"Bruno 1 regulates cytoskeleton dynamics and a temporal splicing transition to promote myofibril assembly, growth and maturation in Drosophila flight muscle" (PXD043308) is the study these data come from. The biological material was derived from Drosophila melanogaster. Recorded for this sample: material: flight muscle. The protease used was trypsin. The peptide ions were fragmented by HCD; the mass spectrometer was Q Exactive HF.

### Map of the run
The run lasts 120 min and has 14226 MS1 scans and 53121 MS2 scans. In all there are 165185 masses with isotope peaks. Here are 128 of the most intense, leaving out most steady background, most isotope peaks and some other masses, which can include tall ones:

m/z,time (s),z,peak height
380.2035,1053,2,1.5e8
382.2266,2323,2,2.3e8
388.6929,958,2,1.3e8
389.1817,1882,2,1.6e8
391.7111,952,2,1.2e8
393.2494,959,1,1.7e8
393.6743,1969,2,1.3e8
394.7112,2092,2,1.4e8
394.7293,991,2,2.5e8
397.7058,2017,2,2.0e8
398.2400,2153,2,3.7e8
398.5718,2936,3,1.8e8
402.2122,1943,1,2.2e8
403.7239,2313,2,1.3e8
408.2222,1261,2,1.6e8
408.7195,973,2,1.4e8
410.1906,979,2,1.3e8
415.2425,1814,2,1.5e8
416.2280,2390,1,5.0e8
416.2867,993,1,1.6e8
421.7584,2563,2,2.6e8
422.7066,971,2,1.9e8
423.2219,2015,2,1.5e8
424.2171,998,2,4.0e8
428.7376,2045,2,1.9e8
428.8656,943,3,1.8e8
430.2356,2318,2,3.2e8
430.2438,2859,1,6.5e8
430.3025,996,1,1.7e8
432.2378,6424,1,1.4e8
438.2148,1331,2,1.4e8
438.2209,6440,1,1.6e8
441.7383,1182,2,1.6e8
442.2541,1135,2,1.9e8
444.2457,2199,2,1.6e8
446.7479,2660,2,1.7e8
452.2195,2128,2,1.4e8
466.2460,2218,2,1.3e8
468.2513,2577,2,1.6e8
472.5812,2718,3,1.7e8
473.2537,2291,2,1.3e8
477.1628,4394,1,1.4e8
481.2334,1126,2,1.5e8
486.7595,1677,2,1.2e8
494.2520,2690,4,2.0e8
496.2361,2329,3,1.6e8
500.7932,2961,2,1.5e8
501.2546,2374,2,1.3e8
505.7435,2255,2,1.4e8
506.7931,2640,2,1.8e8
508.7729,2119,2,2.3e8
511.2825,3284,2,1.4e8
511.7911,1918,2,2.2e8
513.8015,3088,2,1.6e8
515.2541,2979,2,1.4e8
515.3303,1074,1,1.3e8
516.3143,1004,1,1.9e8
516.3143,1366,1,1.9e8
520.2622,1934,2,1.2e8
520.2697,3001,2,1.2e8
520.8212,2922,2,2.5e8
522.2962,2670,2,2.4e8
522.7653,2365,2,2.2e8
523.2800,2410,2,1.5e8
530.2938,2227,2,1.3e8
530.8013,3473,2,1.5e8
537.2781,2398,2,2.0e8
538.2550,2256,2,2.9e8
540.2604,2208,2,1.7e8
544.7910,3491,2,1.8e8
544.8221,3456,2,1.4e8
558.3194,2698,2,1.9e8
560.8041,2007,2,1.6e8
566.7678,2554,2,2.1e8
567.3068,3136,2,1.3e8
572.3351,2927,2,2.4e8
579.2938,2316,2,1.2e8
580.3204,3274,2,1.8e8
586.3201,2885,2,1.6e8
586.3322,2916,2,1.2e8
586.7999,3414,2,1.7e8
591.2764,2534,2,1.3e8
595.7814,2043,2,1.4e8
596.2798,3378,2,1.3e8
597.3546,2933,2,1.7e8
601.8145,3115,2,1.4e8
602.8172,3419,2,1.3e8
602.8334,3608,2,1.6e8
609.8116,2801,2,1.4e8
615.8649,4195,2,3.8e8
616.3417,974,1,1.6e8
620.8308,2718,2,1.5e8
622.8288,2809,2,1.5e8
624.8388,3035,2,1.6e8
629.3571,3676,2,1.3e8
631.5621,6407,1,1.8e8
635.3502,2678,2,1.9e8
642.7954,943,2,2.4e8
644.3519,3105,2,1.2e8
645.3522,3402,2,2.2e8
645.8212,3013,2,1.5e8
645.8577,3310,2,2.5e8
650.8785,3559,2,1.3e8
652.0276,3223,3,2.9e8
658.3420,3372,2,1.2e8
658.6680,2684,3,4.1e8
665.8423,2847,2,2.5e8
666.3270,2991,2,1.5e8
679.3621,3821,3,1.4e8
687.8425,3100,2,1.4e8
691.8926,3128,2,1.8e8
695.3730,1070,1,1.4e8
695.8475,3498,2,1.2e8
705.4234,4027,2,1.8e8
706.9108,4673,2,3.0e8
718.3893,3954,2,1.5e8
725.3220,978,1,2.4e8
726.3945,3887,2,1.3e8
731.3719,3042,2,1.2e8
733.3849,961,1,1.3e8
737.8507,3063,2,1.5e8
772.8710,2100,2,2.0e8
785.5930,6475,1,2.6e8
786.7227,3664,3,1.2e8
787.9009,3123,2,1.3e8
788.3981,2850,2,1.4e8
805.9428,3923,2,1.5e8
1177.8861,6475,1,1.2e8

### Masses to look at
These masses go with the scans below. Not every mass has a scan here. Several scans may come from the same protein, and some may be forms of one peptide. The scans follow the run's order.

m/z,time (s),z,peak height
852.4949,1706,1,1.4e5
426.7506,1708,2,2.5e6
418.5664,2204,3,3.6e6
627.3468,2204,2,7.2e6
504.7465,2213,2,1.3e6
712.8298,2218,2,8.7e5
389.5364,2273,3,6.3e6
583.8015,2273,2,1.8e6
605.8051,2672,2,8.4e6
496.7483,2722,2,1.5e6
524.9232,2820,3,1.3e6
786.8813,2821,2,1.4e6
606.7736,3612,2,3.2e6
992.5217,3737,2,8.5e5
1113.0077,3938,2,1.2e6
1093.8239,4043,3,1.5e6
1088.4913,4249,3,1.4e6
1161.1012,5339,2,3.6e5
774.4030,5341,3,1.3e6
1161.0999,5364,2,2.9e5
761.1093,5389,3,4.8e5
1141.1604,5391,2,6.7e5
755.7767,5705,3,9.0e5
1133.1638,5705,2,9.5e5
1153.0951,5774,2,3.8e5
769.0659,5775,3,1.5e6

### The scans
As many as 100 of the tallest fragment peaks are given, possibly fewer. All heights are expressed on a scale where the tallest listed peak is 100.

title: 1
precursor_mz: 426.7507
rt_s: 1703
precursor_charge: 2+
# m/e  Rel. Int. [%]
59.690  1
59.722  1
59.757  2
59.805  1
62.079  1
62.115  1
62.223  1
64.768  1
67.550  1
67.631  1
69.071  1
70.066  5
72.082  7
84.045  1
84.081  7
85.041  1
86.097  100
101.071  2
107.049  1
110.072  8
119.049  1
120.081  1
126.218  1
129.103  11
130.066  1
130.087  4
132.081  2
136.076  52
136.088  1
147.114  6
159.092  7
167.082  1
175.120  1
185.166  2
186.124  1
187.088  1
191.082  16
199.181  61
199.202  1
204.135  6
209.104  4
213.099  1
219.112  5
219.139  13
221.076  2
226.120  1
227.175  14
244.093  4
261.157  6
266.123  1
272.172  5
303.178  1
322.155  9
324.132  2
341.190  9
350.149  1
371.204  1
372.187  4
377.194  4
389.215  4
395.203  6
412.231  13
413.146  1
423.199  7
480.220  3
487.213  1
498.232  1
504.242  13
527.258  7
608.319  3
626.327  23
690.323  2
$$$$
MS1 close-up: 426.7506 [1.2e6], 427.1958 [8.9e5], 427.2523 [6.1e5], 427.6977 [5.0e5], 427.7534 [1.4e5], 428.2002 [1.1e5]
Putative peptide: LIVDAHGK
Certainty: confident, 99%
From: T-complex protein 1 subunit eta (CCT7, Q9VHL2)
Annotated peaks:
72.082: imm(V)
84.081: imm(K-NH3)
86.097: imm(L/I)
110.072: imm(H)
129.103: y1-H2O
130.087: y1-NH3
147.114: y1
186.124: y2-H2O
199.181: a2
204.135: y2
209.104: int. AH
227.175: b2
266.123: int. AHG
324.132: int. DAH
341.190: y3
395.203: y4-NH3
412.231: y4
423.199: int. VDAH
527.258: y5
608.319: y6-H2O
626.327: y6

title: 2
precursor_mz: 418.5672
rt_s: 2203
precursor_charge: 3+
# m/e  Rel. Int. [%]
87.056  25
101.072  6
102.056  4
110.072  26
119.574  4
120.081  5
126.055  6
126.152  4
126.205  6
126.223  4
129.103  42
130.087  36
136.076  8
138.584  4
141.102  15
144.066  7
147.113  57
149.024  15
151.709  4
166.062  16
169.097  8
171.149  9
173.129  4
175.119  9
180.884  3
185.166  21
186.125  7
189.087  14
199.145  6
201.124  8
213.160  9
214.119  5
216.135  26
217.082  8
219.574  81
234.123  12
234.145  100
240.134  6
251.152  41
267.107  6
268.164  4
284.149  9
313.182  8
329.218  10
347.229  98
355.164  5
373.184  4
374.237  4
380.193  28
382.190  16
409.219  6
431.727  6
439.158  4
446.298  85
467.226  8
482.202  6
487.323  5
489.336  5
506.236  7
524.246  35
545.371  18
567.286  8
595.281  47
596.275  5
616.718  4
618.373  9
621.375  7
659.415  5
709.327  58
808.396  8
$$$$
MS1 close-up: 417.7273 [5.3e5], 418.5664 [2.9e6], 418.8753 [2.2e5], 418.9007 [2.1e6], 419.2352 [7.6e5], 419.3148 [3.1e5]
Putative peptide: IHESGANVVLSK
Certainty: confident, 99%
From: T-complex protein 1 subunit eta (CCT7, Q9VHL2)
Annotated peaks:
87.056: imm(N)
102.056: imm(E)
110.072: imm(H)
129.103: y1-H2O
130.087: y1-NH3
147.113: y1
171.149: int. VV-CO
173.129: int. LS-CO
185.166: int. VL-CO
186.125: int. NV-CO
189.087: int. ES-CO
199.145: int. VV
201.124: int. LS
213.160: int. VL
214.119: int. NV
216.135: y2-H2O
217.082: int. ES
234.145: y2
251.152: b2
267.107: int. HE
329.218: y3-H2O
347.229: y3
355.164: b7++
380.193: b3
446.298: y4
467.226: b4
506.236: b5-H2O
524.246: b5
545.371: y5
567.286: a6
595.281: b6
659.415: y6
709.327: b7
808.396: b8

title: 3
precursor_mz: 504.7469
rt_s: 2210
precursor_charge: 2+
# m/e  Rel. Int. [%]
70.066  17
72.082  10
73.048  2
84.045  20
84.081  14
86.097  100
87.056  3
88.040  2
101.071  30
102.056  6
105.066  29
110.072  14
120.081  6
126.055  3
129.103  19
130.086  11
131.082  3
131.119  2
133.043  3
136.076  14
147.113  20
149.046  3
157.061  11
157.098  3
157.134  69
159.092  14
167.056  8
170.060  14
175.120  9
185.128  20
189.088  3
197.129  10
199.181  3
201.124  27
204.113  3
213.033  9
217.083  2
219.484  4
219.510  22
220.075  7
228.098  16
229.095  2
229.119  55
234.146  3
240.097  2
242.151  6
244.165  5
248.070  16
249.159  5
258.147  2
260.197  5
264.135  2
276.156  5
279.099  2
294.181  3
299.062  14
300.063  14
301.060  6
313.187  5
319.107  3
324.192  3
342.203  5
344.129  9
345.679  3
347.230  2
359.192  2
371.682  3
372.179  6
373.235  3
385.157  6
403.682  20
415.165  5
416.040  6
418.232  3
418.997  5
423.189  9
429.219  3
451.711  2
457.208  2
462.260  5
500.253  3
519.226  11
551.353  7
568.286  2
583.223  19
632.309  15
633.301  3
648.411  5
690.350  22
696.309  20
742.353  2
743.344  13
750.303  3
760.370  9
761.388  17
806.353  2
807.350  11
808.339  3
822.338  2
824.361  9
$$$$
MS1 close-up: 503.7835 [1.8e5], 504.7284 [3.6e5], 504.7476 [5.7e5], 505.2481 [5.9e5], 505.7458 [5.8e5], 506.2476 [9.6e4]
Putative peptide: ALQLC[Carbamidomethyl]M[Oxidation]EK
Certainty: confident, 99%
From: T-complex protein 1 subunit eta (CCT7, Q9VHL2)
Annotated peaks:
84.045: imm(E-H2O)
84.081: imm(K-NH3)
86.097: imm(L/I)
101.071: imm(Q)
102.056: imm(E)
129.103: y1-H2O
130.086: y1-NH3
133.043: imm(C(cam))
147.113: y1
157.134: a2
185.128: b2
258.147: y2-H2O
276.156: y2
313.187: b3
359.192: y3-CH4SO
403.682: y6-H2O++
423.189: y3
519.226: y4-CH4SO
568.286: b5-H2O
583.223: y4
632.309: y5-CH4SO
696.309: y5
760.370: y6-CH4SO
806.353: y6-H2O
807.350: y6-NH3
824.361: y6

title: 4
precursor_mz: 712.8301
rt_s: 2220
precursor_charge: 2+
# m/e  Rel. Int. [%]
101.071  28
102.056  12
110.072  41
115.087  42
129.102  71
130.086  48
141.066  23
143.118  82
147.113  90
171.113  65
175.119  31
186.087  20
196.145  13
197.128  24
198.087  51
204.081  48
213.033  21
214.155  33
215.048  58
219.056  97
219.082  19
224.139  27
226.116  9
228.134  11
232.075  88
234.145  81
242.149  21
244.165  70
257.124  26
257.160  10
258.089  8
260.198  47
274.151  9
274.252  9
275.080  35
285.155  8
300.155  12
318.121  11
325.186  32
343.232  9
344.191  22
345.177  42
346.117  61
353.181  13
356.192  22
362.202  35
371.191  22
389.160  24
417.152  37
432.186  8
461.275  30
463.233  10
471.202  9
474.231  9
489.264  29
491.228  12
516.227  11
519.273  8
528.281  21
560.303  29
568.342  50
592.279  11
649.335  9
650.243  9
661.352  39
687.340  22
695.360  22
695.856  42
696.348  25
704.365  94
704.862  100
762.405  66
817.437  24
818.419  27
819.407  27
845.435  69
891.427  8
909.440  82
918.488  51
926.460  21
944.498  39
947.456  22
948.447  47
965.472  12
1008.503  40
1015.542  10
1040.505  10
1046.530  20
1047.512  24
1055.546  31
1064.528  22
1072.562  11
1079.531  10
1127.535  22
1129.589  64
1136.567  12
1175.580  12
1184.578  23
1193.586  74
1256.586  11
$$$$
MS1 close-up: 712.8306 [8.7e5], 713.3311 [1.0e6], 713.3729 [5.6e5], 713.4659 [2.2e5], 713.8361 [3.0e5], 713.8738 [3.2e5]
Putative peptide: AC[Carbamidomethyl]GGAVM[Oxidation]TTANDIK
Certainty: confident, 99%
From: T-complex protein 1 subunit eta (CCT7, Q9VHL2)
Annotated peaks:
129.102: y1-H2O
130.086: y1-NH3
147.113: y1
186.087: int. GGA
204.081: a2
228.134: int. GAV
232.075: b2
260.198: y2
275.080: int. C[Carbamidomethyl]GG
285.155: int. GGAV
318.121: a4
346.117: b4
389.160: a5
417.152: b5
489.264: y4
516.227: b6
560.303: y5
661.352: y6
762.405: y7
845.435: y8-CH4SO
891.427: y8-H2O
909.440: y8
944.498: y9-CH4SO
1008.503: y9
1015.542: y10-CH4SO
1072.562: y11-CH4SO
1079.531: y10
1129.589: y12-CH4SO
1136.567: y11
1175.580: y12-H2O
1193.586: y12

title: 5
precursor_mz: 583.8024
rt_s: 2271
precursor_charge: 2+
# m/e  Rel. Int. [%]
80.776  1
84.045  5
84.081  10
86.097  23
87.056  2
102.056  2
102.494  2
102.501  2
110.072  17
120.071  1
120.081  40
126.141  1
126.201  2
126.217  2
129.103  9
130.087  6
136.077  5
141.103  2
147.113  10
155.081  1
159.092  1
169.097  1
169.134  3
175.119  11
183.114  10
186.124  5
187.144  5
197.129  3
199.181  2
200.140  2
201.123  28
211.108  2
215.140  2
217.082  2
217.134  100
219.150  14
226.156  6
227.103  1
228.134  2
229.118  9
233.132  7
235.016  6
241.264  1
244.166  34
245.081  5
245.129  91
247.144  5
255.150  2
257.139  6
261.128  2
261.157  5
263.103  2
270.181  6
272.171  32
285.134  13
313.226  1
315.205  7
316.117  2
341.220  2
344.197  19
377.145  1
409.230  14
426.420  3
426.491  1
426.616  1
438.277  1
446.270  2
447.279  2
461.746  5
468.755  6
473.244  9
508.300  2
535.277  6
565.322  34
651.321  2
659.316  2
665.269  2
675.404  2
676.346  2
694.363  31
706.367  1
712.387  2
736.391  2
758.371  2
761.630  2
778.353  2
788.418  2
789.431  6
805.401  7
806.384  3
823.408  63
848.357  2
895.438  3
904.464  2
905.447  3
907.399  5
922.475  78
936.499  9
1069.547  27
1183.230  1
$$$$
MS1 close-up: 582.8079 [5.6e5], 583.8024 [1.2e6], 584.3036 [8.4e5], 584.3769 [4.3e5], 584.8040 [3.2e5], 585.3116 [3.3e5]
Putative peptide: PFVEEGVHPR
Certainty: confident, 99%
From: T-complex protein 1 subunit eta (CCT7, Q9VHL2)
Annotated peaks:
84.045: imm(E-H2O)
102.056: imm(E)
110.072: imm(H)
120.081: imm(F)
175.119: y1
201.123: int. VE-CO
211.108: int. VE-H2O
217.134: a2
219.150: int. FV-CO
229.118: int. VE
245.129: b2
247.144: int. FV
255.150: y2-NH3
272.171: y2
316.117: int. EEG
344.197: b3
409.230: y3
461.746: y8++
473.244: b4
508.300: y4
535.277: y9++
565.322: y5
676.346: y6-H2O
694.363: y6
758.371: b7
805.401: y7-H2O
806.384: y7-NH3
823.408: y7
895.438: b8
904.464: y8-H2O
905.447: y8-NH3
922.475: y8
1069.547: y9

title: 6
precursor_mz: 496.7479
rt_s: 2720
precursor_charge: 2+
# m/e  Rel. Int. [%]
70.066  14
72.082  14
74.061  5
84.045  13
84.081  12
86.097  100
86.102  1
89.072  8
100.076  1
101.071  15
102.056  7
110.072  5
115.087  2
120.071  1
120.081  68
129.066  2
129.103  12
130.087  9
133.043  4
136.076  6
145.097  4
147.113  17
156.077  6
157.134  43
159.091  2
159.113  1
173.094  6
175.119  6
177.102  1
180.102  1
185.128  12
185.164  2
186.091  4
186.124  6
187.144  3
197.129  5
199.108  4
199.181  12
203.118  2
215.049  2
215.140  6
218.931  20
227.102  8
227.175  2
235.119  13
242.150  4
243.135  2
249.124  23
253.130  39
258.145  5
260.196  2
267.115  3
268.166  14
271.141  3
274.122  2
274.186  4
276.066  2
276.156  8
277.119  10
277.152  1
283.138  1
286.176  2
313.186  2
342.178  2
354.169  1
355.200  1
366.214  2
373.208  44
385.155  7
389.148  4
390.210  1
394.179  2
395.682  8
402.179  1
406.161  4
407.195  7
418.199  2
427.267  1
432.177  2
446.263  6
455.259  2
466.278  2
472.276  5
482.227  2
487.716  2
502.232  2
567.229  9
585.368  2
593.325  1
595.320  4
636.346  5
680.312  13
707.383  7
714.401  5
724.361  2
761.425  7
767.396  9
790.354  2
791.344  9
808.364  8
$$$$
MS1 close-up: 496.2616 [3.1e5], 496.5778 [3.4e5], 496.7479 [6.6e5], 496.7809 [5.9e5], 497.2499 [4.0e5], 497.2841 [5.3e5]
Compared with scan 3, this peptide measures about 16.00 Da lighter. Shared peaks include that scan's b2, b3, y1 and y2. Shifted by that mass: scan 3's y3 to 407.195, y4 to 567.229, y5 to 680.312, y6 to 808.364.
Putative peptide: ALQLC[Carbamidomethyl]MEK
Certainty: confident, 99%
From: T-complex protein 1 subunit eta (CCT7, Q9VHL2)
Annotated peaks:
84.045: imm(E-H2O)
84.081: imm(K-NH3)
86.097: imm(L/I)
101.071: imm(Q)
102.056: imm(E)
129.103: y1-H2O
130.087: y1-NH3
133.043: imm(C(cam))
147.113: y1
157.134: a2
185.128: b2
258.145: y2-H2O
276.156: y2
313.186: b3
395.682: y6-H2O++
402.179: int. QLC[Carbamidomethyl]
407.195: y3
567.229: y4
680.312: y5
790.354: y6-H2O
791.344: y6-NH3
808.364: y6

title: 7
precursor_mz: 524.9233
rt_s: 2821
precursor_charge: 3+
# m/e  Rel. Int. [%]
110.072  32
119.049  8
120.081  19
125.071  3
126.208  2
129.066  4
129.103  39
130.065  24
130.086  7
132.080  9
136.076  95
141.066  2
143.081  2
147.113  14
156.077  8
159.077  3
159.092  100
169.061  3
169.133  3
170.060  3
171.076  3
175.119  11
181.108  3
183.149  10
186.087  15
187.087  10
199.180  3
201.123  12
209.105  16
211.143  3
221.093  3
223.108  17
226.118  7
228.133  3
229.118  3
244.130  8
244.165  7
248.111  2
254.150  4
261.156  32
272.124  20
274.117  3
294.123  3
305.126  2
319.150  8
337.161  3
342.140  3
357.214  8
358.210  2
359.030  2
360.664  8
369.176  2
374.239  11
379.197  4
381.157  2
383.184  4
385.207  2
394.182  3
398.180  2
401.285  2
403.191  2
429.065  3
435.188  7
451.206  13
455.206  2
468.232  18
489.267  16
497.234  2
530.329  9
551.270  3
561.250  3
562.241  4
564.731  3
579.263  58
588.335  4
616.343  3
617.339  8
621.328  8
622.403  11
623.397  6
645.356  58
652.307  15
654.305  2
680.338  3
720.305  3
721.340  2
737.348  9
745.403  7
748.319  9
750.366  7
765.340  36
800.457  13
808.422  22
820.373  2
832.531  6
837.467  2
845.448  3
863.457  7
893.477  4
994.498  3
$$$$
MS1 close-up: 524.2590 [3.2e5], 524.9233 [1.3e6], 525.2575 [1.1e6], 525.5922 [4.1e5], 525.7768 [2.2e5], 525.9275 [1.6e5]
Putative peptide: HAQGGQWYGVDINK
Certainty: confident, 99%
From: T-complex protein 1 subunit eta (CCT7, Q9VHL2)
Annotated peaks:
110.072: imm(H)
129.103: y1-H2O
130.086: y1-NH3
136.076: imm(Y)
147.113: y1
159.092: imm(W)
181.108: a2
186.087: int. QG
201.123: int. DI-CO
209.105: b2
221.093: int. YG
228.133: int. IN
229.118: int. DI
244.130: y2-NH3
261.156: y2
272.124: int. GVD
319.150: b3-H2O
337.161: b3
357.214: y3-NH3
374.239: y3
385.207: int. GVDI
394.182: b4
435.188: int. YGVD
451.206: b5
489.267: y4
551.270: a6
561.250: b6-H2O
562.241: b6-NH3
579.263: b6
588.335: y5
645.356: y6
737.348: a7
748.319: b7-NH3
765.340: b7
808.422: y7
994.498: y8

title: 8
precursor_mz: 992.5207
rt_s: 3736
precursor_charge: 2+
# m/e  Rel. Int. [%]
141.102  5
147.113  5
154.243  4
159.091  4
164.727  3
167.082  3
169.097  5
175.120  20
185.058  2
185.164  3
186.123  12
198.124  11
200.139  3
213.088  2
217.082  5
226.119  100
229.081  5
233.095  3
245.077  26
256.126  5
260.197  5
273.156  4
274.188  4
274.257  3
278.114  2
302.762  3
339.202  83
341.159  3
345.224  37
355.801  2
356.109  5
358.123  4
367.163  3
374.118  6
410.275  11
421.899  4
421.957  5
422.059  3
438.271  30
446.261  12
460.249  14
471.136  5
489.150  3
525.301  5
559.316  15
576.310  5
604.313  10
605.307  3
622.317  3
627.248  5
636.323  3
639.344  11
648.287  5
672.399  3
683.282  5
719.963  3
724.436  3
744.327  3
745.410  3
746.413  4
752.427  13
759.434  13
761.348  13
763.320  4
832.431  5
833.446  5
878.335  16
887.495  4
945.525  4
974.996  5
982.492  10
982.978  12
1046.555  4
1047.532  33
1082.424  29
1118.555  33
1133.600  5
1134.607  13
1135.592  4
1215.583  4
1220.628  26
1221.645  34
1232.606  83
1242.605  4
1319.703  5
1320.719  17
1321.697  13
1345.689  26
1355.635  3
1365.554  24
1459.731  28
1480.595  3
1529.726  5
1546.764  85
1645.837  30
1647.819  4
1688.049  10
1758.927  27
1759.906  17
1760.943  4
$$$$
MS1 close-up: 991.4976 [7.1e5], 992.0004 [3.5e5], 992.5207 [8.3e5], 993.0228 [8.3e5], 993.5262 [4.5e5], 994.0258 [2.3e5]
Putative peptide: PQLVSNINAC[Carbamidomethyl]QSIVDAVR
Certainty: confident, 99%
From: T-complex protein 1 subunit eta (CCT7, Q9VHL2)
Annotated peaks:
175.120: y1
198.124: a2
226.119: b2
274.188: y2
339.202: b3
345.224: y3
410.275: a4
438.271: b4
460.249: y4
525.301: b5
559.316: y5
622.317: b6-NH3
639.344: b6
672.399: y6
724.436: a7
752.427: b7
759.434: y7
887.495: y8
1047.532: y9
1118.555: y10
1215.583: y11-NH3
1232.606: y11
1345.689: y12
1459.731: y13
1529.726: y14-NH3
1546.764: y14
1645.837: y15
1758.927: y16

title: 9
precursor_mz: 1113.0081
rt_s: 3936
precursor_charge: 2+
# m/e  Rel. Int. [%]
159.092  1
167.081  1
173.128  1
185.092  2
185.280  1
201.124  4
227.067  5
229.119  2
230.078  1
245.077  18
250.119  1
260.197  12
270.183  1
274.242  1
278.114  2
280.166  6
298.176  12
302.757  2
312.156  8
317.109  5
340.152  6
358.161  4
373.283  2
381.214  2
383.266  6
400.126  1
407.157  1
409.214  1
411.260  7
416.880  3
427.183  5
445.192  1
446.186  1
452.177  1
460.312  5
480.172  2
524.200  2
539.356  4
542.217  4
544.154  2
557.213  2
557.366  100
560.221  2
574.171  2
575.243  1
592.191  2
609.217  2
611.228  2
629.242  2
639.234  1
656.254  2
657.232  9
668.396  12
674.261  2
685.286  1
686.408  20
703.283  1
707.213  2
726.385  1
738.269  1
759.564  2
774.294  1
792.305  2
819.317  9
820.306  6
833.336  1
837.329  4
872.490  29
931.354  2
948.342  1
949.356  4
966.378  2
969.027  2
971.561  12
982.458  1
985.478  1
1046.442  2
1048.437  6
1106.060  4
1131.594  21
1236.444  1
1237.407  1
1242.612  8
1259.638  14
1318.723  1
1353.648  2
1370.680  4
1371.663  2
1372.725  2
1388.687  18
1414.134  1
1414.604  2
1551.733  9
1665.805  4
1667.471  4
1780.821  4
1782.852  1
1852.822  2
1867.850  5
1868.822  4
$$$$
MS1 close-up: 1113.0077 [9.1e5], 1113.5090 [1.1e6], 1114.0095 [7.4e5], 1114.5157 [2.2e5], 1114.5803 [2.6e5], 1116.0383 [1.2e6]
Putative peptide: EDISDNYEQC[Carbamidomethyl]VWEPSIIK
Certainty: confident, 99%
From: T-complex protein 1 subunit eta (CCT7, Q9VHL2)
Annotated peaks:
159.092: imm(W)
167.081: int. PS-H2O
173.128: int. IS-CO
185.092: int. PS
201.124: int. IS
227.067: b2-H2O
229.119: int. DI
230.078: int. DN
245.077: b2
250.119: int. NY-CO
260.197: y2
278.114: int. NY
280.166: int. PSI-H2O
298.176: int. PSI
317.109: int. SDN
340.152: b3-H2O
358.161: b3
373.283: y3
407.157: int. NYE
411.260: int. PSII
427.183: b4-H2O
445.192: b4
446.186: int. C[Carbamidomethyl]VW
460.312: y4
480.172: int. SDNY
539.356: y5-H2O
542.217: b5-H2O
557.366: y5
560.221: b5
656.254: b6-H2O
657.232: b6-NH3
668.396: y6-H2O
674.261: b6
686.408: y6
819.317: b7-H2O
820.306: b7-NH3
837.329: b7
872.490: y7
966.378: b8
971.561: y8
982.458: y16-NH3++
1131.594: y9
1236.444: b10-H2O
1242.612: y10-NH3
1259.638: y10
1370.680: y11-H2O
1371.663: y11-NH3
1388.687: y11
1551.733: y12
1665.805: y13
1780.821: y14
1867.850: y15

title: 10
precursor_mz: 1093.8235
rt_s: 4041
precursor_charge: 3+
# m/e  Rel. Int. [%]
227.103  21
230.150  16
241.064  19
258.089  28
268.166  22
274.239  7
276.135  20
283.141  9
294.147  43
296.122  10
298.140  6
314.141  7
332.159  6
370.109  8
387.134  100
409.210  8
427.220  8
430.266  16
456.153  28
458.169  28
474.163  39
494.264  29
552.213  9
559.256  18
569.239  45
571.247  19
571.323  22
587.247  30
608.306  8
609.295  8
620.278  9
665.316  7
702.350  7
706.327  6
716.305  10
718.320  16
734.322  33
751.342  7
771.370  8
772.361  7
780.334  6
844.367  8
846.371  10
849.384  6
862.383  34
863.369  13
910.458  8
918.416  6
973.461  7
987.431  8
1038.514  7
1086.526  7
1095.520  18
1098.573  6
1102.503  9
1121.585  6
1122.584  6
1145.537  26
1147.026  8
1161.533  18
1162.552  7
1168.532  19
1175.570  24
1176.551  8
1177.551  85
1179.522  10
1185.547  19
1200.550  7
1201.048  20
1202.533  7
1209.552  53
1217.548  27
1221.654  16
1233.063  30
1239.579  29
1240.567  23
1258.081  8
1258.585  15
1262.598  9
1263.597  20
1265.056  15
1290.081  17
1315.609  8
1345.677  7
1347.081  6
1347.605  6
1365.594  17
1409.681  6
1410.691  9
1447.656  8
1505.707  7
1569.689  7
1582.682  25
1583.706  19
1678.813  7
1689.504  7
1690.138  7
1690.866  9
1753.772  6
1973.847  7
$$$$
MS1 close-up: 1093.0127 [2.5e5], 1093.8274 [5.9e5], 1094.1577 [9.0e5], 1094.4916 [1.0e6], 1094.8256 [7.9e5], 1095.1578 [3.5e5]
Putative peptide: C[Carbamidomethyl]PESLFQPSFLGM[Oxidation]EAC[Carbamidomethyl]GIHETTYNSIM[Oxidation]K
Certainty: confident, 99%
From: Actin-42A (Act42A, P02572)
Annotated peaks:
230.150: y2-CH4SO
258.089: b2
276.135: y2-H2O
294.147: y2
332.159: int. PSF
387.134: b3
427.220: int. PESL
430.266: y4-CH4SO
456.153: b4-H2O
474.163: b4
494.264: y4
559.256: a5
569.239: b5-H2O
587.247: b5
608.306: y5
620.278: y10++
716.305: b6-H2O
734.322: b6
771.370: y6
844.367: b7-H2O
862.383: b7
973.461: y8
987.431: y17++
1038.514: y9-CH4SO
1102.503: y9
1175.570: y10-CH4SO
1200.550: y21-H2O++
1201.048: y21-NH3++
1209.552: y21++
1239.579: y10
1265.056: y22-NH3++
1345.677: y12-CH4SO
1347.081: y23++
1409.681: y12
1410.691: y12 iso1
1505.707: y13-CH4SO
1569.689: y13
1973.847: y17

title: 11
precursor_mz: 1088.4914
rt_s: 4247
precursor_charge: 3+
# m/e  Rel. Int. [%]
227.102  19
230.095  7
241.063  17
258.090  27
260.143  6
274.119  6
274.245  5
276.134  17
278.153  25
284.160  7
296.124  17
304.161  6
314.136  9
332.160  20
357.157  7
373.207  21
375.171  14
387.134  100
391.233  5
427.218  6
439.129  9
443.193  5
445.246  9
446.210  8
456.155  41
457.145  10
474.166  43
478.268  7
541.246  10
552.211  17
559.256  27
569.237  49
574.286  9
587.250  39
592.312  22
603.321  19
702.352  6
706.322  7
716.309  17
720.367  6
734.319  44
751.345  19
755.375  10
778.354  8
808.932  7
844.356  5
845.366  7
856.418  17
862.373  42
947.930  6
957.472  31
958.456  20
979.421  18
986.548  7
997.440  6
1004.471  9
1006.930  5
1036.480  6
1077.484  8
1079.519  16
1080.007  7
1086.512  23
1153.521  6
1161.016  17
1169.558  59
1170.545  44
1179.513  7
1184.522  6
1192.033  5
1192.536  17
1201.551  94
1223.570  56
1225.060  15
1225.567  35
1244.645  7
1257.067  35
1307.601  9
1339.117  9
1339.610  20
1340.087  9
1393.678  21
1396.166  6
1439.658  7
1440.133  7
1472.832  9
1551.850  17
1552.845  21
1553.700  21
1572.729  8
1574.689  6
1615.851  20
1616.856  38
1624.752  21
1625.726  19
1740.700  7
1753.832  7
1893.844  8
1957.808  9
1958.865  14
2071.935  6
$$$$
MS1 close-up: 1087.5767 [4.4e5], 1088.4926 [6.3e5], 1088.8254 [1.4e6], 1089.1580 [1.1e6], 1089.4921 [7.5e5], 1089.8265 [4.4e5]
Relative to scan 10, the neutral mass is about 16.00 Da lighter. Recurring here: scan 10's b2, b3, b4, b5, b6 and b7. Shifted by that mass: that scan's y2 to 278.153, y4 to 478.268, y5 to 592.312, y6 to 755.375, y8 to 957.472.
Putative peptide: C[Carbamidomethyl]PESLFQPSFLGM[Oxidation]EAC[Carbamidomethyl]GIHETTYNSIMK
Certainty: confident, 99%
From: Actin-42A (Act42A, P02572)
Annotated peaks:
227.102: int. PE
230.095: a2
258.090: b2
260.143: y2-H2O
276.134: int. FQ
278.153: y2
296.124: int. PES-H2O
314.136: int. PES
332.160: int. PSF
387.134: b3
391.233: y3
427.218: int. PESL
445.246: int. PSFL
446.210: int. NSIM
456.155: b4-H2O
474.166: b4
478.268: y4
559.256: a5
569.237: b5-H2O
574.286: int. PESLF
587.250: b5
592.312: y5
706.322: a6
716.309: b6-H2O
734.319: b6
755.375: y6
844.356: b7-H2O
856.418: y7
862.373: b7
957.472: y8
979.421: y17++
1086.512: y9
1192.536: y21-H2O++
1201.551: y21++
1223.570: y10
1257.067: y22-NH3++
1339.117: y23++
1339.610: y23++ iso1
1393.678: y12
1553.700: y13
1624.752: y14
1893.844: y17-CH4SO

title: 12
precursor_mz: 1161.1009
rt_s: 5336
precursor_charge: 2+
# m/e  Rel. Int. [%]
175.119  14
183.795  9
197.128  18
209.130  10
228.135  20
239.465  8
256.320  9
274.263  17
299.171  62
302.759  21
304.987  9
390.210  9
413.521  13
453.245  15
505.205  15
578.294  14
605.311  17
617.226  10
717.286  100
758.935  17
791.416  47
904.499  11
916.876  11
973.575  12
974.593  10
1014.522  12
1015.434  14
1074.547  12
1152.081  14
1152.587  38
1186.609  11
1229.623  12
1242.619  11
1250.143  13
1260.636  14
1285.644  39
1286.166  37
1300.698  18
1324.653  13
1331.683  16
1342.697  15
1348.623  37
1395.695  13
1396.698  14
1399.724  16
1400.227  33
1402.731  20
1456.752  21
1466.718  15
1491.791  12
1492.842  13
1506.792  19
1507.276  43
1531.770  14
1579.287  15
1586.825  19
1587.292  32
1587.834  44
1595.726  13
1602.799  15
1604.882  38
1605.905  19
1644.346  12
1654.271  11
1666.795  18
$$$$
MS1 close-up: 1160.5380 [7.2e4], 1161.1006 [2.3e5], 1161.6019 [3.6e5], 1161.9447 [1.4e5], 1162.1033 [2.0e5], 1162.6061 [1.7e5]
Putative peptide: INALTAAAEAAC[Carbamidomethyl]M[Oxidation]ILSVDETIK
Certainty: probable, 90%
From: T-complex protein 1 subunit eta (CCT7, Q9VHL2)
Annotated peaks:
228.135: b2
299.171: b3
605.311: y5
791.416: y7
904.499: y8
1152.081: precursor-H2O++
1152.587: precursor-NH3++
1324.653: y11
1331.683: y12-CH4SO
1395.695: y12
1396.698: y12 iso1
1402.731: y13-CH4SO
1466.718: y13
1531.770: y14-CH4SO
1602.799: y15-CH4SO
1666.795: y15

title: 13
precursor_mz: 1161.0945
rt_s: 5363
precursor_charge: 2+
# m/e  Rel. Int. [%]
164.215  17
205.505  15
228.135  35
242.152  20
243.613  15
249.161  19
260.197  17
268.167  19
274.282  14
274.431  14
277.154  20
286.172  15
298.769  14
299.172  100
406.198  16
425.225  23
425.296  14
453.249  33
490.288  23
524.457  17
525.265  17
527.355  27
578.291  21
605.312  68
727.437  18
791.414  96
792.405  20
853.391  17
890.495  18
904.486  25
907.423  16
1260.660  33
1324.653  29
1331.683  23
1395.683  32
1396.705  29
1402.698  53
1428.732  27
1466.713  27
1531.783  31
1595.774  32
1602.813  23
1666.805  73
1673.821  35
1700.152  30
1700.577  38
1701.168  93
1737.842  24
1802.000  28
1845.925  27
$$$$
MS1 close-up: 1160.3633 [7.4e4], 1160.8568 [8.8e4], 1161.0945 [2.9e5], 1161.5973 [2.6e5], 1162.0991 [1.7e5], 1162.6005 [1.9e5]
Same precursor as scan 12 and at about the same time. Recurring here: that scan's b2, b3, y5, y7, y11, y12, y13 and y15.
Putative peptide: INALTAAAEAAC[Carbamidomethyl]M[Oxidation]ILSVDETIK
Certainty: confident, 99%
From: T-complex protein 1 subunit eta (CCT7, Q9VHL2)
Annotated peaks:
228.135: b2
260.197: y2
299.172: b3
490.288: y4
605.312: y5
791.414: y7
1260.660: y11-CH4SO
1324.653: y11
1331.683: y12-CH4SO
1395.683: y12
1466.713: y13
1595.774: y14
1602.813: y15-CH4SO
1666.805: y15
1737.842: y16
1845.925: y18-CH4SO

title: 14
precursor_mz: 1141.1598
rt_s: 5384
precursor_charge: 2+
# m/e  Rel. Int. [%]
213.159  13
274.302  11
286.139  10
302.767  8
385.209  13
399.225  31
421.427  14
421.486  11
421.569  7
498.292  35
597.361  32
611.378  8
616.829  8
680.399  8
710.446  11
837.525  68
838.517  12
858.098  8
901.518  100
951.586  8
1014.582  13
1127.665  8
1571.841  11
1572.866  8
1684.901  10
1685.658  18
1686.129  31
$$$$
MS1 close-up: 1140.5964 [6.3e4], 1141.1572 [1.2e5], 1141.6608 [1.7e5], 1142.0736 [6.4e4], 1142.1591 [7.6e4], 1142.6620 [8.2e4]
Putative peptide: IVVDAVLSLDELLPLNM[Oxidation]IGIK
Certainty: probable, 90%
From: T-complex protein 1 subunit eta (CCT7, Q9VHL2)
Annotated peaks:
213.159: b2
286.139: int. VDA
385.209: int. VVDA
399.225: int. DAVL
498.292: b5
597.361: b6
710.446: b7
901.518: y8
1014.582: y9
1127.665: y10
1571.841: y14

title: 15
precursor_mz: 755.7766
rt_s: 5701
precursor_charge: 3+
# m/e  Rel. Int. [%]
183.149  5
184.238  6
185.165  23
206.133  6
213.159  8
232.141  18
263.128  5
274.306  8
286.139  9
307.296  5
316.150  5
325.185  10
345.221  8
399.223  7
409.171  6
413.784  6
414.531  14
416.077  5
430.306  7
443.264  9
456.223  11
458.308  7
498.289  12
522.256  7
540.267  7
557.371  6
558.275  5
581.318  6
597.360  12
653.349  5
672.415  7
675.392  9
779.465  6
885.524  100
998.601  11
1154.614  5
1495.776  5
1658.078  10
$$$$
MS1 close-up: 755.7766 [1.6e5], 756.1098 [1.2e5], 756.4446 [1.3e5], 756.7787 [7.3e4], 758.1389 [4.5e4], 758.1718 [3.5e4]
Relative to scan 14, this peptide measures about 16.00 Da lighter. Recurring here: that scan's b2, b5 and b6. Moved by the same mass: scan 14's y8 to 885.524, y9 to 998.601.
Putative peptide: IVVDAVLSLDELLPLNMIGIK
Certainty: probable, 90%
From: T-complex protein 1 subunit eta (CCT7, Q9VHL2)
Annotated peaks:
185.165: a2
213.159: b2
286.139: int. VDA
316.150: int. SLD
325.185: int. PLN
399.223: int. DAVL
430.306: y4
443.264: y8++
456.223: int. PLNM
498.289: b5
597.360: b6
675.392: y6
779.465: b8-H2O
885.524: y8
998.601: y9
1154.614: b11

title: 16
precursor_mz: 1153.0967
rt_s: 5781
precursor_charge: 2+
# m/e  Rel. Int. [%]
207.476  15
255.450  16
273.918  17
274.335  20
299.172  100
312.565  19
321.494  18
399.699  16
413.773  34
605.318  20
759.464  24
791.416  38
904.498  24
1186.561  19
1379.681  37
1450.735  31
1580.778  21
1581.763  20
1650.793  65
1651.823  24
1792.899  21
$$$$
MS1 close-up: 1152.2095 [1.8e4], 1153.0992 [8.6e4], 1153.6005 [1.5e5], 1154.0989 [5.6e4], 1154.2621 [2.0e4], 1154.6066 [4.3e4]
Against scan 13, this peptide measures about 16.00 Da lighter. Recurring here: scan 13's b3, y5 and y7. Moved by the same mass: that scan's y12 to 1379.681, y13 to 1450.735, y15 to 1650.793.
Putative peptide: INALTAAAEAAC[Carbamidomethyl]MILSVDETIK
Certainty: probable, 90%
From: T-complex protein 1 subunit eta (CCT7, Q9VHL2)
Annotated peaks:
299.172: b3
605.318: y5
791.416: y7
904.498: y8
1379.681: y12
1450.735: y13
1650.793: y15
1792.899: y17

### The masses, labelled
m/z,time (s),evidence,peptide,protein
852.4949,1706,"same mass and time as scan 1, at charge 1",LIVDAHGK,CCT7
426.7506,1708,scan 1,LIVDAHGK,CCT7
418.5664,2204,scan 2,IHESGANVVLSK,CCT7
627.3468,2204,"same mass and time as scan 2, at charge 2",IHESGANVVLSK,CCT7
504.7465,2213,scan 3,ALQLC[Carbamidomethyl]M[Oxidation]EK,CCT7
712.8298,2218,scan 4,AC[Carbamidomethyl]GGAVM[Oxidation]TTANDIK,CCT7
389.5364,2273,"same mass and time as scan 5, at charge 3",PFVEEGVHPR,CCT7
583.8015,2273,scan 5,PFVEEGVHPR,CCT7
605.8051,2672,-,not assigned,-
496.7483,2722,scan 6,ALQLC[Carbamidomethyl]MEK,CCT7
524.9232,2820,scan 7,HAQGGQWYGVDINK,CCT7
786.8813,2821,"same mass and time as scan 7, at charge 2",HAQGGQWYGVDINK,CCT7
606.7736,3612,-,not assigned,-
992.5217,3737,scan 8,PQLVSNINAC[Carbamidomethyl]QSIVDAVR,CCT7
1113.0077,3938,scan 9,EDISDNYEQC[Carbamidomethyl]VWEPSIIK,CCT7
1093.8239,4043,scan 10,C[Carbamidomethyl]PESLFQPSFLGM[Oxidation]EAC[Carbamidomethyl]GIHETTYNSIM[Oxidation]K,Act42A
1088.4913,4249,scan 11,C[Carbamidomethyl]PESLFQPSFLGM[Oxidation]EAC[Carbamidomethyl]GIHETTYNSIMK,Act42A
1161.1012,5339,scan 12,INALTAAAEAAC[Carbamidomethyl]M[Oxidation]ILSVDETIK,CCT7
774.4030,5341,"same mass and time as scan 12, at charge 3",INALTAAAEAAC[Carbamidomethyl]M[Oxidation]ILSVDETIK,CCT7
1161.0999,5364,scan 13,INALTAAAEAAC[Carbamidomethyl]M[Oxidation]ILSVDETIK,CCT7
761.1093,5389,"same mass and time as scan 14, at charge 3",IVVDAVLSLDELLPLNM[Oxidation]IGIK,CCT7
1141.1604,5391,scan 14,IVVDAVLSLDELLPLNM[Oxidation]IGIK,CCT7
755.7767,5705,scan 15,IVVDAVLSLDELLPLNMIGIK,CCT7
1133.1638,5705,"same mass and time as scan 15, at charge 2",IVVDAVLSLDELLPLNMIGIK,CCT7
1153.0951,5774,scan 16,INALTAAAEAAC[Carbamidomethyl]MILSVDETIK,CCT7
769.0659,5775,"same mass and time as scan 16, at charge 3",INALTAAAEAAC[Carbamidomethyl]MILSVDETIK,CCT7

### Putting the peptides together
- Scans 1, 2, 3, 4, 5, 6, 7, 8, 9, 12, 13, 14, 15 and 16: 10 peptides of T-complex protein 1 subunit eta (CCT7, Q9VHL2). These scans cover residues 19-36, 47-54, 109-118, 127-134, 177-197, 280-291, 324-337 and 467-520 of its 544 residues.